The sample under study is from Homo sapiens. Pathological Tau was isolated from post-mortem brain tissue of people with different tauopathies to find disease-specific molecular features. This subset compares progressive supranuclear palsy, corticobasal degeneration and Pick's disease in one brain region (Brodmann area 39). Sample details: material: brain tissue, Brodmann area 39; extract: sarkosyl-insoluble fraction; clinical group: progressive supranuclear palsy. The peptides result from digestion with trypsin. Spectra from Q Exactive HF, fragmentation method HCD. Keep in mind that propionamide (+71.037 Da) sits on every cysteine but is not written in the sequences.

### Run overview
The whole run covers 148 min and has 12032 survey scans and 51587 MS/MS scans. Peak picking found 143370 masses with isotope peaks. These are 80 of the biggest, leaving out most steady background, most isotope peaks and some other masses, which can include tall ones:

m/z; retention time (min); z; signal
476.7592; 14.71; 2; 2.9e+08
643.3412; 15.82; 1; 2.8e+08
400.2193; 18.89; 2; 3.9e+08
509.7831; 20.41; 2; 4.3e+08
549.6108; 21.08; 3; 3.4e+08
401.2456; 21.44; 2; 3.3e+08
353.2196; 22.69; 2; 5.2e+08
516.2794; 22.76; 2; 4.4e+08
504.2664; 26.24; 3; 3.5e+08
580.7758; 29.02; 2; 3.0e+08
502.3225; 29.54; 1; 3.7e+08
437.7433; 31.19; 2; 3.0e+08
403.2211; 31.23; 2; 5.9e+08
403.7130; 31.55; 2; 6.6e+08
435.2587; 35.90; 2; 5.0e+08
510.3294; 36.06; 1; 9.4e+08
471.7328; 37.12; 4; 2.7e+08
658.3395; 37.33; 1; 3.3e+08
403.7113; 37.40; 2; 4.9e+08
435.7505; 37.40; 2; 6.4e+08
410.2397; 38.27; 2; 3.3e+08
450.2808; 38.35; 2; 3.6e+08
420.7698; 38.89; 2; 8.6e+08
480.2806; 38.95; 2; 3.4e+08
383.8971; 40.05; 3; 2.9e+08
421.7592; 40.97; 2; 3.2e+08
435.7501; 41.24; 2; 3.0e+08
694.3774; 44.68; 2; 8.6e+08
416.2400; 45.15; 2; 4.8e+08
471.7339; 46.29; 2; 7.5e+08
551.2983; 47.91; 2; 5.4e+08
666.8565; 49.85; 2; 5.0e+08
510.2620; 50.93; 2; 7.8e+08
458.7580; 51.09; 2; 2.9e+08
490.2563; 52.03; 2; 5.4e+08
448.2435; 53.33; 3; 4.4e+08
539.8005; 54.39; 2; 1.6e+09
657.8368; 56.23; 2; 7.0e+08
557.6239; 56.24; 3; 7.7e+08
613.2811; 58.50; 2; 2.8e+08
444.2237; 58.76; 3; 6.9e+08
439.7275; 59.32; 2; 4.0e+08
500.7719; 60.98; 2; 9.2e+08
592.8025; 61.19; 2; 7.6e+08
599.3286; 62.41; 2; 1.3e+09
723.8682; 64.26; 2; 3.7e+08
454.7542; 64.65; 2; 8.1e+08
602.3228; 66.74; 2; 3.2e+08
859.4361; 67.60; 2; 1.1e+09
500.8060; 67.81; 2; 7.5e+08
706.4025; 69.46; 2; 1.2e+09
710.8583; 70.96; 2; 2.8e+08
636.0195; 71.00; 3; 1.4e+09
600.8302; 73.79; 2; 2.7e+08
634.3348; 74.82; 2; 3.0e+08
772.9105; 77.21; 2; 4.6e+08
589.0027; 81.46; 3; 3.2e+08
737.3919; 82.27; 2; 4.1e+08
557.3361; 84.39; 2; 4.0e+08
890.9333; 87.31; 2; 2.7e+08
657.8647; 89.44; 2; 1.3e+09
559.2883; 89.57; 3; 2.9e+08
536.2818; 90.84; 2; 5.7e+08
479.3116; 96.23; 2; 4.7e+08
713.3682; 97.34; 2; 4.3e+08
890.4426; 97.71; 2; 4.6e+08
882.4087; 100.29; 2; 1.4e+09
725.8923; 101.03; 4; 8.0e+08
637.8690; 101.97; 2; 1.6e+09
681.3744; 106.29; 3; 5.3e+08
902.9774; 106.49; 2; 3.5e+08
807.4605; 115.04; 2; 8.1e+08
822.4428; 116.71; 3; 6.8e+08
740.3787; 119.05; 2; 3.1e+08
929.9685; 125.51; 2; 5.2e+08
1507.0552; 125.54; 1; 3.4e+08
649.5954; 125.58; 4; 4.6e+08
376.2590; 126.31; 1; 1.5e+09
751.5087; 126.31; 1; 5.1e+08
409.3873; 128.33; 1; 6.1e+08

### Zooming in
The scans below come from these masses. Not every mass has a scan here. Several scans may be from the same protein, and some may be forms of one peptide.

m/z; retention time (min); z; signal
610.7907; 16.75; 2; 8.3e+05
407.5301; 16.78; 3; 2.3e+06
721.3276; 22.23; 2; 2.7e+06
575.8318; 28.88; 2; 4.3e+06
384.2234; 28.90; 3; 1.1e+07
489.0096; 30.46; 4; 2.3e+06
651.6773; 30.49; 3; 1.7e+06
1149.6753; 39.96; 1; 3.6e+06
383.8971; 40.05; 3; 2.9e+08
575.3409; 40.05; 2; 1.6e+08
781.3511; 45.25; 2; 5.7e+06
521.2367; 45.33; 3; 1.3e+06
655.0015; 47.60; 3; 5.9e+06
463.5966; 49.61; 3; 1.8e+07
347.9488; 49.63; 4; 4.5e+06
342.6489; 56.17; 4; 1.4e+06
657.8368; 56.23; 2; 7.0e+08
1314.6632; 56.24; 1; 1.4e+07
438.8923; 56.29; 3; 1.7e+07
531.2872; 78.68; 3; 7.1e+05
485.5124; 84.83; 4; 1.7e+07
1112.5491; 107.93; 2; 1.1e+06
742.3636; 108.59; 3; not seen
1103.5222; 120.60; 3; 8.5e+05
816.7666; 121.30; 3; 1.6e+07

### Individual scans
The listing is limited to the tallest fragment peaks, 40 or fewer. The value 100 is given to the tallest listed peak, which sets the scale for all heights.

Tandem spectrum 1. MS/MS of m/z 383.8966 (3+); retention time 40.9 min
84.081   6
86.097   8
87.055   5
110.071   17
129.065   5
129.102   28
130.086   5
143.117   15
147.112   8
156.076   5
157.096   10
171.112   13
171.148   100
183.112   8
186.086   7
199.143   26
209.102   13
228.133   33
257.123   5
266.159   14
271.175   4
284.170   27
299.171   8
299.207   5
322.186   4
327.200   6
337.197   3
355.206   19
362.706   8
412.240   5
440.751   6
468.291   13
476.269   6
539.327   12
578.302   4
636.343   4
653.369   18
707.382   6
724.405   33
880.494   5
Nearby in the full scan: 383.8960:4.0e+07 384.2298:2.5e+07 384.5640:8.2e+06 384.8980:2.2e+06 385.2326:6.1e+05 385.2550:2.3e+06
Fragment matches: 84.08 -> K-NH3 immonium, 86.10 -> L/I immonium, 87.06 -> N immonium, 110.07 -> H immonium, 129.07 -> int. AG, 129.10 -> y(1)-H2O+, 130.09 -> y(1)-NH3+, 143.12 -> int. VA-CO, 147.11 -> y(1)+, 157.10 -> int. GV, 171.11 -> int. VA, 171.15 -> a(2)+, 186.09 -> int. AN, 199.14 -> b(2)+, 209.10 -> int. AH, 228.13 -> int. VAG, 257.12 -> int. ANA, 266.16 -> y(2)-H2O+, 284.17 -> y(2)+, 299.17 -> int. NAL, 299.21 -> a(4)+, 322.19 -> int. LAH, 327.20 -> b(4)+, 337.20 -> y(3)-H2O+, 355.21 -> y(3)+, 362.71 -> y(7)++, 412.24 -> y(8)++, 440.75 -> y(9)++, 468.29 -> y(4)+, 476.27 -> y(10)++, 539.33 -> y(5)+, 636.34 -> y(6)-NH3+, 653.37 -> y(6)+, 707.38 -> y(7)-NH3+, 724.41 -> y(7)+, 880.49 -> y(9)+
Best hit: VVAGVANALAHK, almost certain, 99%
From: Hemoglobin subunit beta (HBB, P68871) (or a close relative)

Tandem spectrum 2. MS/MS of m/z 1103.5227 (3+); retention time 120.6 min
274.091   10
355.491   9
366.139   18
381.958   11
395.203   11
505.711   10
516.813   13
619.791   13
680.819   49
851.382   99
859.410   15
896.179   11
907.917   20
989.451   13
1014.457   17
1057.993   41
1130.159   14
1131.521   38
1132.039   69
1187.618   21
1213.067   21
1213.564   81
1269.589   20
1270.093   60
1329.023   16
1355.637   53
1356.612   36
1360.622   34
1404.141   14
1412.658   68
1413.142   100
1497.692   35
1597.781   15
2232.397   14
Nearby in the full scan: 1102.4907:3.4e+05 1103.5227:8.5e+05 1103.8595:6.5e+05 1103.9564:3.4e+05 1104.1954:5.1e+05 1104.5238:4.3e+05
Fragment matches: 680.82 -> y(10)++, 851.38 -> y(13)++, 859.41 -> y(6)+, 907.92 -> y(14)++, 1057.99 -> y(17)++, 1131.52 -> y(18)++, 1213.07 -> y(19)++, 1269.59 -> y(20)++, 1355.64 -> y(22)++, 1360.62 -> y(10)+, 1404.14 -> y(23)-NH3++, 1412.66 -> y(23)++, 1497.69 -> y(25)++
Best hit: VSQGLNGDLYFSNVLPEDTREDYICYAR, highly likely, 90%
From: Neuronal cell adhesion molecule (NRCAM, Q92823)

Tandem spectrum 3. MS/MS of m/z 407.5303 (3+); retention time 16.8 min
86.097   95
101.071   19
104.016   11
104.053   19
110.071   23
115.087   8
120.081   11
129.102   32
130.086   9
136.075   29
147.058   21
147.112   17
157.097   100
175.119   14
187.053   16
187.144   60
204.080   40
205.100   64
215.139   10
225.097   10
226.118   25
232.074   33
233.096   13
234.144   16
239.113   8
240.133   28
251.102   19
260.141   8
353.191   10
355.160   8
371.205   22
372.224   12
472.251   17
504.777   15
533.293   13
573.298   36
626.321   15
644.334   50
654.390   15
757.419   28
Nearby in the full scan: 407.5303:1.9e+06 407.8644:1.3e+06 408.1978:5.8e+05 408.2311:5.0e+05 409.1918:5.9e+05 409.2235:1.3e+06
Fragment matches: 86.10 -> L/I immonium, 104.05 -> M immonium, 110.07 -> H immonium, 129.10 -> y(1)-H2O+, 130.09 -> y(1)-NH3+, 147.11 -> y(1)+, 204.08 -> int. GC-CO, 205.10 -> a(2)+, 225.10 -> int. HS, 232.07 -> int. GC, 233.10 -> b(2)+, 234.14 -> y(2)+, 239.11 -> int. TH, 353.19 -> y(3)-H2O+, 371.21 -> y(3)+, 472.25 -> y(4)+, 573.30 -> y(5)+, 626.32 -> y(6)-H2O+, 644.33 -> y(6)+, 757.42 -> y(7)+
Best hit: TMGCLATTHSK, almost certain, 99%
From: 4-aminobutyrate aminotransferase, mitochondrial (ABAT, P80404)

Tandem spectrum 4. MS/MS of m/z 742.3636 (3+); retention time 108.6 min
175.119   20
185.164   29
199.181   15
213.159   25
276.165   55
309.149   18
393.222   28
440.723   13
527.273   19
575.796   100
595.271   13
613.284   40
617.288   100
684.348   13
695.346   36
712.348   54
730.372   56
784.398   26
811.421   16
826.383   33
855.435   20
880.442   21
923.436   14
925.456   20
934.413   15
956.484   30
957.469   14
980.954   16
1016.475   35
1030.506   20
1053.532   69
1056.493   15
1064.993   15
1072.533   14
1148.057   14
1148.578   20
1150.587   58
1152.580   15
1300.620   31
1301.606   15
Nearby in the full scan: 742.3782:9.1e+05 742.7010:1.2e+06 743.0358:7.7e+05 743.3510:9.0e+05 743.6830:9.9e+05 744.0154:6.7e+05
Fragment matches: 175.12 -> y(1)+, 276.17 -> y(2)+, 309.15 -> y(5)++, 617.29 -> y(5)+, 730.37 -> y(6)+, 811.42 -> y(7)-H2O+, 1030.51 -> y(9)+
Best hit: VSQGLN(deam)GDLYFSNVLPEDTR, more likely than not, 80% / VSQGLNGDLYFSNVLPEDTR isolated at M+1, less likely, 5%
From: Neuronal cell adhesion molecule (NRCAM, Q92823)

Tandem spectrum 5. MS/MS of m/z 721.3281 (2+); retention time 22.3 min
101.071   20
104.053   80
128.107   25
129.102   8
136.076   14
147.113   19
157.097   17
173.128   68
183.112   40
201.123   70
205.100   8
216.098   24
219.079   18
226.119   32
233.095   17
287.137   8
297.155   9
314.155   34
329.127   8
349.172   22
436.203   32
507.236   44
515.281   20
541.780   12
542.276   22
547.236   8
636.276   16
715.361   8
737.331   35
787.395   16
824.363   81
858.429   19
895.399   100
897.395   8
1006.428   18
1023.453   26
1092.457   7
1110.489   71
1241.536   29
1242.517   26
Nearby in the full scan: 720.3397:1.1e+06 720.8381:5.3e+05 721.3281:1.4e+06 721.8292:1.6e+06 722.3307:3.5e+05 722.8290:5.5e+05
Fragment matches: 101.07 -> Q immonium, 104.05 -> M immonium, 129.10 -> y(1)-H2O+, 147.11 -> y(1)+, 173.13 -> a(2)+, 183.11 -> b(2)-H2O+, 201.12 -> b(2)+, 205.10 -> int. TM-CO, 216.10 -> int. SQ, 219.08 -> int. MS, 233.10 -> int. TM, 287.14 -> int. SQA, 314.16 -> b(3)-H2O+, 349.17 -> y(3)+, 436.20 -> y(4)+, 507.24 -> y(5)+, 547.24 -> y(11)-NH3++, 737.33 -> y(7)+, 824.36 -> y(8)+, 895.40 -> y(9)+, 1006.43 -> y(10)-NH3+, 1023.45 -> y(10)+, 1110.49 -> y(11)+, 1241.54 -> y(12)+
Best hit: VTMSQASTEASSDK, almost certain, 99%
From: Protein-arginine deiminase type-2 (PADI2, Q9Y2J8)

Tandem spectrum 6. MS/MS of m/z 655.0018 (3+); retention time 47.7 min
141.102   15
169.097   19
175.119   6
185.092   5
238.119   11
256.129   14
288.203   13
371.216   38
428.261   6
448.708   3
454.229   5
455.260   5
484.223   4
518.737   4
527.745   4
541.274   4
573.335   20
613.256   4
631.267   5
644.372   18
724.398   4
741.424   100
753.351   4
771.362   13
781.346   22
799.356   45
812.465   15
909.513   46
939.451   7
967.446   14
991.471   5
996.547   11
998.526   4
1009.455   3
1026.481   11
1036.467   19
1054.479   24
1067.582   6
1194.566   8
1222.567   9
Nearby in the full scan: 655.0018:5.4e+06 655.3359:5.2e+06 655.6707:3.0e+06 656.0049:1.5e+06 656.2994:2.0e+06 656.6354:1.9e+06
Fragment matches: 141.10 -> int. PA-CO, 169.10 -> int. PA, 175.12 -> y(1)+, 185.09 -> int. SP, 238.12 -> int. PAS-H2O, 256.13 -> int. PAS, 288.20 -> y(2)+, 371.22 -> y(7)++, 448.71 -> b(8)++, 454.23 -> int. PAGVE, 455.26 -> y(9)++, 484.22 -> b(9)++, 518.74 -> b(10)-H2O++, 527.75 -> b(10)++, 573.34 -> y(5)+, 613.26 -> b(5)-H2O+, 631.27 -> b(5)+, 644.37 -> y(6)+, 724.40 -> y(7)-NH3+, 741.42 -> y(7)+, 771.36 -> a(7)+, 781.35 -> b(7)-H2O+, 799.36 -> b(7)+, 812.47 -> y(8)+, 909.51 -> y(9)+, 939.45 -> a(9)+, 967.45 -> b(9)+, 996.55 -> y(10)+, 1026.48 -> a(10)+, 1036.47 -> b(10)-H2O+, 1054.48 -> b(10)+, 1067.58 -> y(11)+, 1194.57 -> a(12)+, 1222.57 -> b(12)+
Best hit: EESREPAPASPAPAGVEIR, almost certain, 99%
From: Isoform LCRMP-4 of Dihydropyrimidinase-related protein 3 (DPYSL3, Q14195-2)

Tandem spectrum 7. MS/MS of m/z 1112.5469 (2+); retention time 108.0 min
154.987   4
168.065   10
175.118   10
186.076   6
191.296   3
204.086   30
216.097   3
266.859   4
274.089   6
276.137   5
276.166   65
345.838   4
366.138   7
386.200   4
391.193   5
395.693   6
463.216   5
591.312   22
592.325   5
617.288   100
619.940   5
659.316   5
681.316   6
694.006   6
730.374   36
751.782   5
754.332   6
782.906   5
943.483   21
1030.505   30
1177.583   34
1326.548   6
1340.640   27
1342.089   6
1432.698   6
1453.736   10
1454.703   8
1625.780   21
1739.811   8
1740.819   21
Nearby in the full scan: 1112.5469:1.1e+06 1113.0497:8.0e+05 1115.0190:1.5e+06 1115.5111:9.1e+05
Fragment matches: 175.12 -> y(1)+, 216.10 -> int. SQ, 276.17 -> y(2)+, 386.20 -> int. SQGL, 391.19 -> y(3)+, 617.29 -> y(5)+, 730.37 -> y(6)+, 754.33 -> b(8)-NH3+, 943.48 -> y(8)+, 1030.51 -> y(9)+, 1177.58 -> y(10)+, 1340.64 -> y(11)+, 1453.74 -> y(12)+, 1625.78 -> y(14)+, 1739.81 -> y(15)+
Best hit: VSQGLNGDLYFSNVLPEDTR, almost certain, 99%
From: Neuronal cell adhesion molecule (NRCAM, Q92823)

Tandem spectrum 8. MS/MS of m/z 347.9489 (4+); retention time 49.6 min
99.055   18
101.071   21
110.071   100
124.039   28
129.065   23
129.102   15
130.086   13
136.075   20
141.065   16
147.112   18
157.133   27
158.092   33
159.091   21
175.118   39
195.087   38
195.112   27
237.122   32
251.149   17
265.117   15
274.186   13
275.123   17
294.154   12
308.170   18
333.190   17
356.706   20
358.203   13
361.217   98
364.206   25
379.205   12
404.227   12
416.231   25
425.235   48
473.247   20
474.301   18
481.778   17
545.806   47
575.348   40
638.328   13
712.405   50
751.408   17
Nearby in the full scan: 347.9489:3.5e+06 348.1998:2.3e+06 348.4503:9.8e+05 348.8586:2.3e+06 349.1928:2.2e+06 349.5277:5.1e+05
Fragment matches: 101.07 -> int. GA-CO, 110.07 -> H immonium, 129.07 -> int. GA, 158.09 -> a(2)+, 175.12 -> y(1)+, 251.15 -> int. IH, 274.19 -> y(2)+, 275.12 -> int. HH, 356.71 -> y(6)++, 361.22 -> y(3)+, 364.21 -> y(10)+++, 379.21 -> int. GAIH, 416.23 -> y(7)-H2O++, 425.24 -> y(7)++, 474.30 -> y(4)+, 481.78 -> y(8)++, 545.81 -> y(10)++, 575.35 -> y(5)+, 712.41 -> y(6)+
Best hit: NALGAIHHTISVR, almost certain, 99%
From: Neuronal cell adhesion molecule (NRCAM, Q92823)
Probable co-eluting peptide: VGHLYAAWK, charge 3, m/z 348.86; its peaks: 147.11 -> y(1)+, 294.15 -> b(3)+, 333.19 -> y(2)+, 404.23 -> y(3)+, 638.33 -> y(5)+, 751.41 -> y(6)+

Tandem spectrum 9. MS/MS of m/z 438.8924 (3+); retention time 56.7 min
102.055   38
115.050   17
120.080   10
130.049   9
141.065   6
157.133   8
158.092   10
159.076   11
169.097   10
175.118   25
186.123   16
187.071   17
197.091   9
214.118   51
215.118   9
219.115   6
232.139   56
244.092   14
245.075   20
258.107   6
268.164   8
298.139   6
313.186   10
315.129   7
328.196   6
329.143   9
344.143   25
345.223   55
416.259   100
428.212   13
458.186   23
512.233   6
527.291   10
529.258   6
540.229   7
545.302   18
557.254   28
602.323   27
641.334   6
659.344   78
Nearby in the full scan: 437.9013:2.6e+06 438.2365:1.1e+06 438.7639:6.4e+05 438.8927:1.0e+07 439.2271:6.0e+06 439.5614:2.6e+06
Fragment matches: 102.06 -> E immonium, 115.05 -> int. GG, 158.09 -> y(1)-NH3+, 159.08 -> int. GE-CO, 175.12 -> y(1)+, 186.12 -> a(2)+, 187.07 -> int. GE, 197.09 -> b(2)-NH3+, 214.12 -> b(2)+, 232.14 -> y(2)+, 244.09 -> int. GGE, 245.08 -> int. DE, 258.11 -> int. GEA, 313.19 -> b(3)+, 315.13 -> int. GGEA, 328.20 -> y(3)-NH3+, 329.14 -> int. NVD, 344.14 -> int. VDE, 345.22 -> y(3)+, 416.26 -> y(4)+, 428.21 -> b(4)+, 458.19 -> int. NVDE, 527.29 -> y(5)-H2O+, 529.26 -> a(5)+, 540.23 -> b(5)-NH3+, 545.30 -> y(5)+, 557.25 -> b(5)+, 602.32 -> y(6)+, 641.33 -> y(7)-H2O+, 659.34 -> y(7)+
Best hit: VNVDEVGGEALGR, almost certain, 99%
From: Hemoglobin subunit beta (HBB, P68871) (or a close relative)

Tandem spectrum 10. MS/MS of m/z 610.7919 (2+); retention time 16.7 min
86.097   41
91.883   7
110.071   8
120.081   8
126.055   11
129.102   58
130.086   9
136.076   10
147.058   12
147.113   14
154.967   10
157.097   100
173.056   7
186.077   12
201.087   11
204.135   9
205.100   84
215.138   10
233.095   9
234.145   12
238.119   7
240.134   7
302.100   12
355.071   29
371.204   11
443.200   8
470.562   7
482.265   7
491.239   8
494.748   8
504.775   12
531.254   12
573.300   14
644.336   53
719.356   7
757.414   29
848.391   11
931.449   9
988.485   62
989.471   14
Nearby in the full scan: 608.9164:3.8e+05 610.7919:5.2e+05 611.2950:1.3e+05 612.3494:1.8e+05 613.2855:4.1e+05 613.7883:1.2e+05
Same neutral mass as scan 3, at another charge and at about the same time. The peaks in common include scan 3's b(2)+, y(1)+, y(2)+, y(3)+, y(5)+, y(6)+ and y(7)+.
Fragment matches: 86.10 -> L/I immonium, 110.07 -> H immonium, 129.10 -> y(1)-H2O+, 130.09 -> y(1)-NH3+, 147.11 -> y(1)+, 205.10 -> a(2)+, 233.10 -> b(2)+, 234.15 -> y(2)+, 371.20 -> y(3)+, 494.75 -> y(9)++, 573.30 -> y(5)+, 644.34 -> y(6)+, 757.41 -> y(7)+, 988.49 -> y(9)+
Best hit: TMGCLATTHSK, almost certain, 99%
From: 4-aminobutyrate aminotransferase, mitochondrial (ABAT, P80404)

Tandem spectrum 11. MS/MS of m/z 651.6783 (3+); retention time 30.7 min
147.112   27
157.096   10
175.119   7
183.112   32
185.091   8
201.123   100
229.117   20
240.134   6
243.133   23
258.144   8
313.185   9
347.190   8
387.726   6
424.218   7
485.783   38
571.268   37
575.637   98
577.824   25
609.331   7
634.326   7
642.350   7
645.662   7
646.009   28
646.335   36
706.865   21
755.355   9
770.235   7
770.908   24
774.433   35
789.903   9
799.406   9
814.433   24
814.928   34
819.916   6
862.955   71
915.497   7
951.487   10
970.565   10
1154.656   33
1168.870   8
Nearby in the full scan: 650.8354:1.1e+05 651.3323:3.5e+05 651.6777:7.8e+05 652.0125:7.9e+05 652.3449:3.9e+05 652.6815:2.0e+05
Fragment matches: 147.11 -> y(1)+, 157.10 -> int. PS-CO, 185.09 -> int. PS, 201.12 -> a(2)+, 229.12 -> b(2)+, 258.14 -> y(2)-H2O+, 313.19 -> int. PSK, 347.19 -> y(3)+, 387.73 -> y(7)++, 485.78 -> y(9)++, 571.27 -> int. PSKEE, 575.64 -> y(16)+++, 577.82 -> y(11)++, 642.35 -> y(12)++, 645.66 -> prec-H2O+++, 646.01 -> prec-NH3+++, 646.34 -> y(6)+, 706.87 -> y(13)++, 770.91 -> y(14)++, 774.43 -> y(7)+, 814.43 -> y(15)++, 814.93 -> y(15)++ isotope, 862.96 -> y(16)++, 970.57 -> y(9)+, 1154.66 -> y(11)+
Best hit: EVPSKEEPSPVKAEVAEK, almost certain, 99%
From: Microtubule-associated protein 1B (MAP1B, P46821)

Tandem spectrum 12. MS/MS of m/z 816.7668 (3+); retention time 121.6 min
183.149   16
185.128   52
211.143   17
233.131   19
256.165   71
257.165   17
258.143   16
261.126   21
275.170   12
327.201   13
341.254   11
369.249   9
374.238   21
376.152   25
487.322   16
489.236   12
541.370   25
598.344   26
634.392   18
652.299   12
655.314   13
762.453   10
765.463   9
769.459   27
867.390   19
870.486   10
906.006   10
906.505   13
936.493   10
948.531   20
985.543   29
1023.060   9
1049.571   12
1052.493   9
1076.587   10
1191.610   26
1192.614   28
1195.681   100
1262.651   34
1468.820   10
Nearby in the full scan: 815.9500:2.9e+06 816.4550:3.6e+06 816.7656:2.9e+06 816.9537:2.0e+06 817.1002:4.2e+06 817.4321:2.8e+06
Fragment matches: 233.13 -> a(2)+, 261.13 -> b(2)+, 376.15 -> b(3)+, 489.24 -> b(4)+, 541.37 -> y(5)+, 598.34 -> y(11)++, 652.30 -> b(5)+, 655.31 -> int. PIGYSH, 765.46 -> y(7)+, 867.39 -> b(7)+, 985.54 -> y(9)+, 1195.68 -> y(11)+, 1468.82 -> y(14)+
Best hit: M(ox)LDLYSQISSVPIGYSHPALLK, highly likely, 90%
From: 4-aminobutyrate aminotransferase, mitochondrial (ABAT, P80404)

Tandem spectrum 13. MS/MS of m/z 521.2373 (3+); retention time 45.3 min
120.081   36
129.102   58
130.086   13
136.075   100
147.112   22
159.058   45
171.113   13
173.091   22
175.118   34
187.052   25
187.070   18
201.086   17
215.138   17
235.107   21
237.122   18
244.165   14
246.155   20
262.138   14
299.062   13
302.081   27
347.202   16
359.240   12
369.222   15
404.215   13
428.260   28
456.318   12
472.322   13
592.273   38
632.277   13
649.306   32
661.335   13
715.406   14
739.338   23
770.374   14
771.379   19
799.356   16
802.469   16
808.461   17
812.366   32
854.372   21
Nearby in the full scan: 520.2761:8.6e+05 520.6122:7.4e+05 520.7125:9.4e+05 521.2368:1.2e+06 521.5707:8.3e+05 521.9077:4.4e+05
Fragment matches: 136.08 -> Y immonium, 173.09 -> a(2)+, 175.12 -> y(1)+, 201.09 -> b(2)+, 246.16 -> y(2)+, 347.20 -> y(3)+, 632.28 -> y(5)-NH3+, 649.31 -> y(5)+, 812.37 -> y(6)+
Best hit: AETYEGVYQCTAR, almost certain, 99%
From: Neuronal cell adhesion molecule (NRCAM, Q92823)

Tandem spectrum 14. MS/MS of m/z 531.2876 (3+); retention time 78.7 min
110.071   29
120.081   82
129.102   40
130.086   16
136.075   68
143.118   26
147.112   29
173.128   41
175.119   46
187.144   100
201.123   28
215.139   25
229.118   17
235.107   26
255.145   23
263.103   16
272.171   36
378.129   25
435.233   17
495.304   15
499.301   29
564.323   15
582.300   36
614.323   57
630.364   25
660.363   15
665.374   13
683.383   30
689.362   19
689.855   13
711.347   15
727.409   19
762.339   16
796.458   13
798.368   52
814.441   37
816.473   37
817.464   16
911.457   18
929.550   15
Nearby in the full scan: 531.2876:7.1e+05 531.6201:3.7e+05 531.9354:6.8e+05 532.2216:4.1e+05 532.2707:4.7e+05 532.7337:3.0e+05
Fragment matches: 120.08 -> F immonium, 129.10 -> y(1)-H2O+, 130.09 -> y(1)-NH3+, 147.11 -> y(1)+, 187.14 -> a(2)+, 201.12 -> y(2)-NH3+, 215.14 -> b(2)+, 378.13 -> int. DFD, 630.36 -> y(6)+, 689.36 -> y(13)++, 816.47 -> y(8)+, 929.55 -> y(9)+
Best hit: TLDFDALSVGQR(me)GAK, less likely, 35%
From: Isoform LCRMP-4 of Dihydropyrimidinase-related protein 3 (DPYSL3, Q14195-2), if the peptide is right

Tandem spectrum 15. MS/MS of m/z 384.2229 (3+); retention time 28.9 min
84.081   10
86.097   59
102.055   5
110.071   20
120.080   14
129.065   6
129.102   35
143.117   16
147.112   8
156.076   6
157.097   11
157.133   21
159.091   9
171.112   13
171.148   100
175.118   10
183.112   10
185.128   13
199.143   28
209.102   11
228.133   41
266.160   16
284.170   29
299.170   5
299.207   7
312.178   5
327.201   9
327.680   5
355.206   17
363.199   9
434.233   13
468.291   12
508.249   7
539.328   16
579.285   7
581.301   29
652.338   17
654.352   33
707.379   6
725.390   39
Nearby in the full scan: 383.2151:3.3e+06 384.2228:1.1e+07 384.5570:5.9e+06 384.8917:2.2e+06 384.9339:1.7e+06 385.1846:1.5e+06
Compared with scan 1, the neutral mass is about 0.98 Da heavier. The peaks in common include that scan's b(2)+, b(4)+, y(1)+, y(2)+, y(3)+, y(4)+ and y(5)+. Moved by the same mass, divided by the ion's charge: that scan's y(6)+ to 654.35, y(7)+ to 725.39, y(7)++ to 363.20.
Fragment matches: 84.08 -> K-NH3 immonium, 86.10 -> L/I immonium, 110.07 -> H immonium, 129.07 -> int. AG, 129.10 -> y(1)-H2O+, 143.12 -> int. VA-CO, 147.11 -> y(1)+, 157.10 -> int. GV, 157.13 -> int. AL-CO, 171.11 -> int. VA, 171.15 -> a(2)+, 185.13 -> int. AL, 199.14 -> b(2)+, 209.10 -> int. AH, 228.13 -> int. VAG, 266.16 -> y(2)-H2O+, 284.17 -> y(2)+, 299.17 -> int. AGVA, 299.21 -> a(4)+, 327.20 -> b(4)+, 327.68 -> y(6)++, 355.21 -> y(3)+, 363.20 -> y(7)++, 468.29 -> y(4)+, 539.33 -> y(5)+, 654.35 -> y(6)+, 725.39 -> y(7)+
Best hit: VVAGVAN(deam)ALAHK, almost certain, 99%
From: Hemoglobin subunit beta (HBB, P68871) (or a close relative)

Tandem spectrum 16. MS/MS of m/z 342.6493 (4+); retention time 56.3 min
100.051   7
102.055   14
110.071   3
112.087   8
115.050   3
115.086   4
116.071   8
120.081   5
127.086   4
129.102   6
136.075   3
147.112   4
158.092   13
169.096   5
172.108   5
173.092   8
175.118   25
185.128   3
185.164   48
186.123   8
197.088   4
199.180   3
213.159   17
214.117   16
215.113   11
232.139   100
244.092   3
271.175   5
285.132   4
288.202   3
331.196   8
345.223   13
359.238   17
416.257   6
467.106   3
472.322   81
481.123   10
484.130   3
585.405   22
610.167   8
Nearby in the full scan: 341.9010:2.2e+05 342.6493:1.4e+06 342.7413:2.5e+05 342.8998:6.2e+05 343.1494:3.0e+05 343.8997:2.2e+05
Relative to scan 9, the neutral mass is about 52.91 Da heavier. The peaks in common include that scan's b(2)+, y(1)+, y(2)+, y(3)+ and y(4)+. Shifted by that mass: that scan's b(4)+ to 481.12, b(5)+ to 610.17.
Fragment matches: 102.06 -> E immonium, 112.09 -> R-NH3 immonium, 115.05 -> int. GG, 158.09 -> y(1)-NH3+, 175.12 -> y(1)+, 185.13 -> int. AL, 186.12 -> a(2)+, 214.12 -> b(2)+, 215.11 -> y(2)-NH3+, 232.14 -> y(2)+, 244.09 -> int. GGE, 345.22 -> y(3)+, 416.26 -> y(4)+, 481.12 -> b(4)+, 610.17 -> b(5)+
Best hit: VNVDEVGGEALGR with an iron(III) ion in place of three protons (+52.911 Da); the site is not settled, highly likely, 90%
From: Hemoglobin subunit beta (HBB, P68871) (or a close relative)

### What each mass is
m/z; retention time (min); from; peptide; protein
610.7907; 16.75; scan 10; TMGCLATTHSK; ABAT
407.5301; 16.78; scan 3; TMGCLATTHSK; ABAT
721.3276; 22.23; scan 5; VTMSQASTEASSDK; PADI2
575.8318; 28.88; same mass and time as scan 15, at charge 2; VVAGVAN(deam)ALAHK; HBB (or a close relative)
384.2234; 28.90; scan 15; VVAGVAN(deam)ALAHK; HBB (or a close relative)
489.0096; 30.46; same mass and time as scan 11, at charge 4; EVPSKEEPSPVKAEVAEK; MAP1B
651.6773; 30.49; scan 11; EVPSKEEPSPVKAEVAEK; MAP1B
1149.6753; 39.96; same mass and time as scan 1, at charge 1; VVAGVANALAHK; HBB (or a close relative)
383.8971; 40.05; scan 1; VVAGVANALAHK; HBB (or a close relative)
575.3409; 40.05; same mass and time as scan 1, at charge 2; VVAGVANALAHK; HBB (or a close relative)
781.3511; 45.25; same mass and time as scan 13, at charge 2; AETYEGVYQCTAR; NRCAM
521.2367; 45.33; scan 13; AETYEGVYQCTAR; NRCAM
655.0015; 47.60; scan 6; EESREPAPASPAPAGVEIR; DPYSL3
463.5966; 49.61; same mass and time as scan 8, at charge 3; NALGAIHHTISVR; NRCAM
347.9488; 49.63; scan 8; NALGAIHHTISVR; NRCAM
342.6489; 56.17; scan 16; VNVDEVGGEALGR plus an iron(III) ion in place of three protons (+52.911 Da), site not determined; HBB (or a close relative)
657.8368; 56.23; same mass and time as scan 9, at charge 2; VNVDEVGGEALGR; HBB (or a close relative)
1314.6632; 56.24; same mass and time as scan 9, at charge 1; VNVDEVGGEALGR; HBB (or a close relative)
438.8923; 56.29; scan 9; VNVDEVGGEALGR; HBB (or a close relative)
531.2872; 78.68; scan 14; TLDFDALSVGQR(me)GAK (only a guess); DPYSL3, if the peptide is right
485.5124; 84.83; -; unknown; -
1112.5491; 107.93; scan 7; VSQGLNGDLYFSNVLPEDTR; NRCAM
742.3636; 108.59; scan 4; VSQGLN(deam)GDLYFSNVLPEDTR (modification uncertain); NRCAM
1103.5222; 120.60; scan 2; VSQGLNGDLYFSNVLPEDTREDYICYAR; NRCAM
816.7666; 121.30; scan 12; M(ox)LDLYSQISSVPIGYSHPALLK; ABAT

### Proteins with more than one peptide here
- Scans 1, 9, 15 and 16: 2 peptides of Hemoglobin subunit beta (HBB, P68871). These scans cover residues 19-31 and 134-145 of its 147 residues. 1 of the peptides could also come from a close relative.
- Scans 2, 4, 7, 8 and 13: 4 peptides of Neuronal cell adhesion molecule (NRCAM, Q92823). These scans cover residues 114-126, 194-221 and 344-356 of its 1304 residues.
- Scans 3, 10 and 12: 2 peptides of 4-aminobutyrate aminotransferase, mitochondrial (ABAT, P80404). These scans cover residues 93-114 and 221-231 of its 500 residues.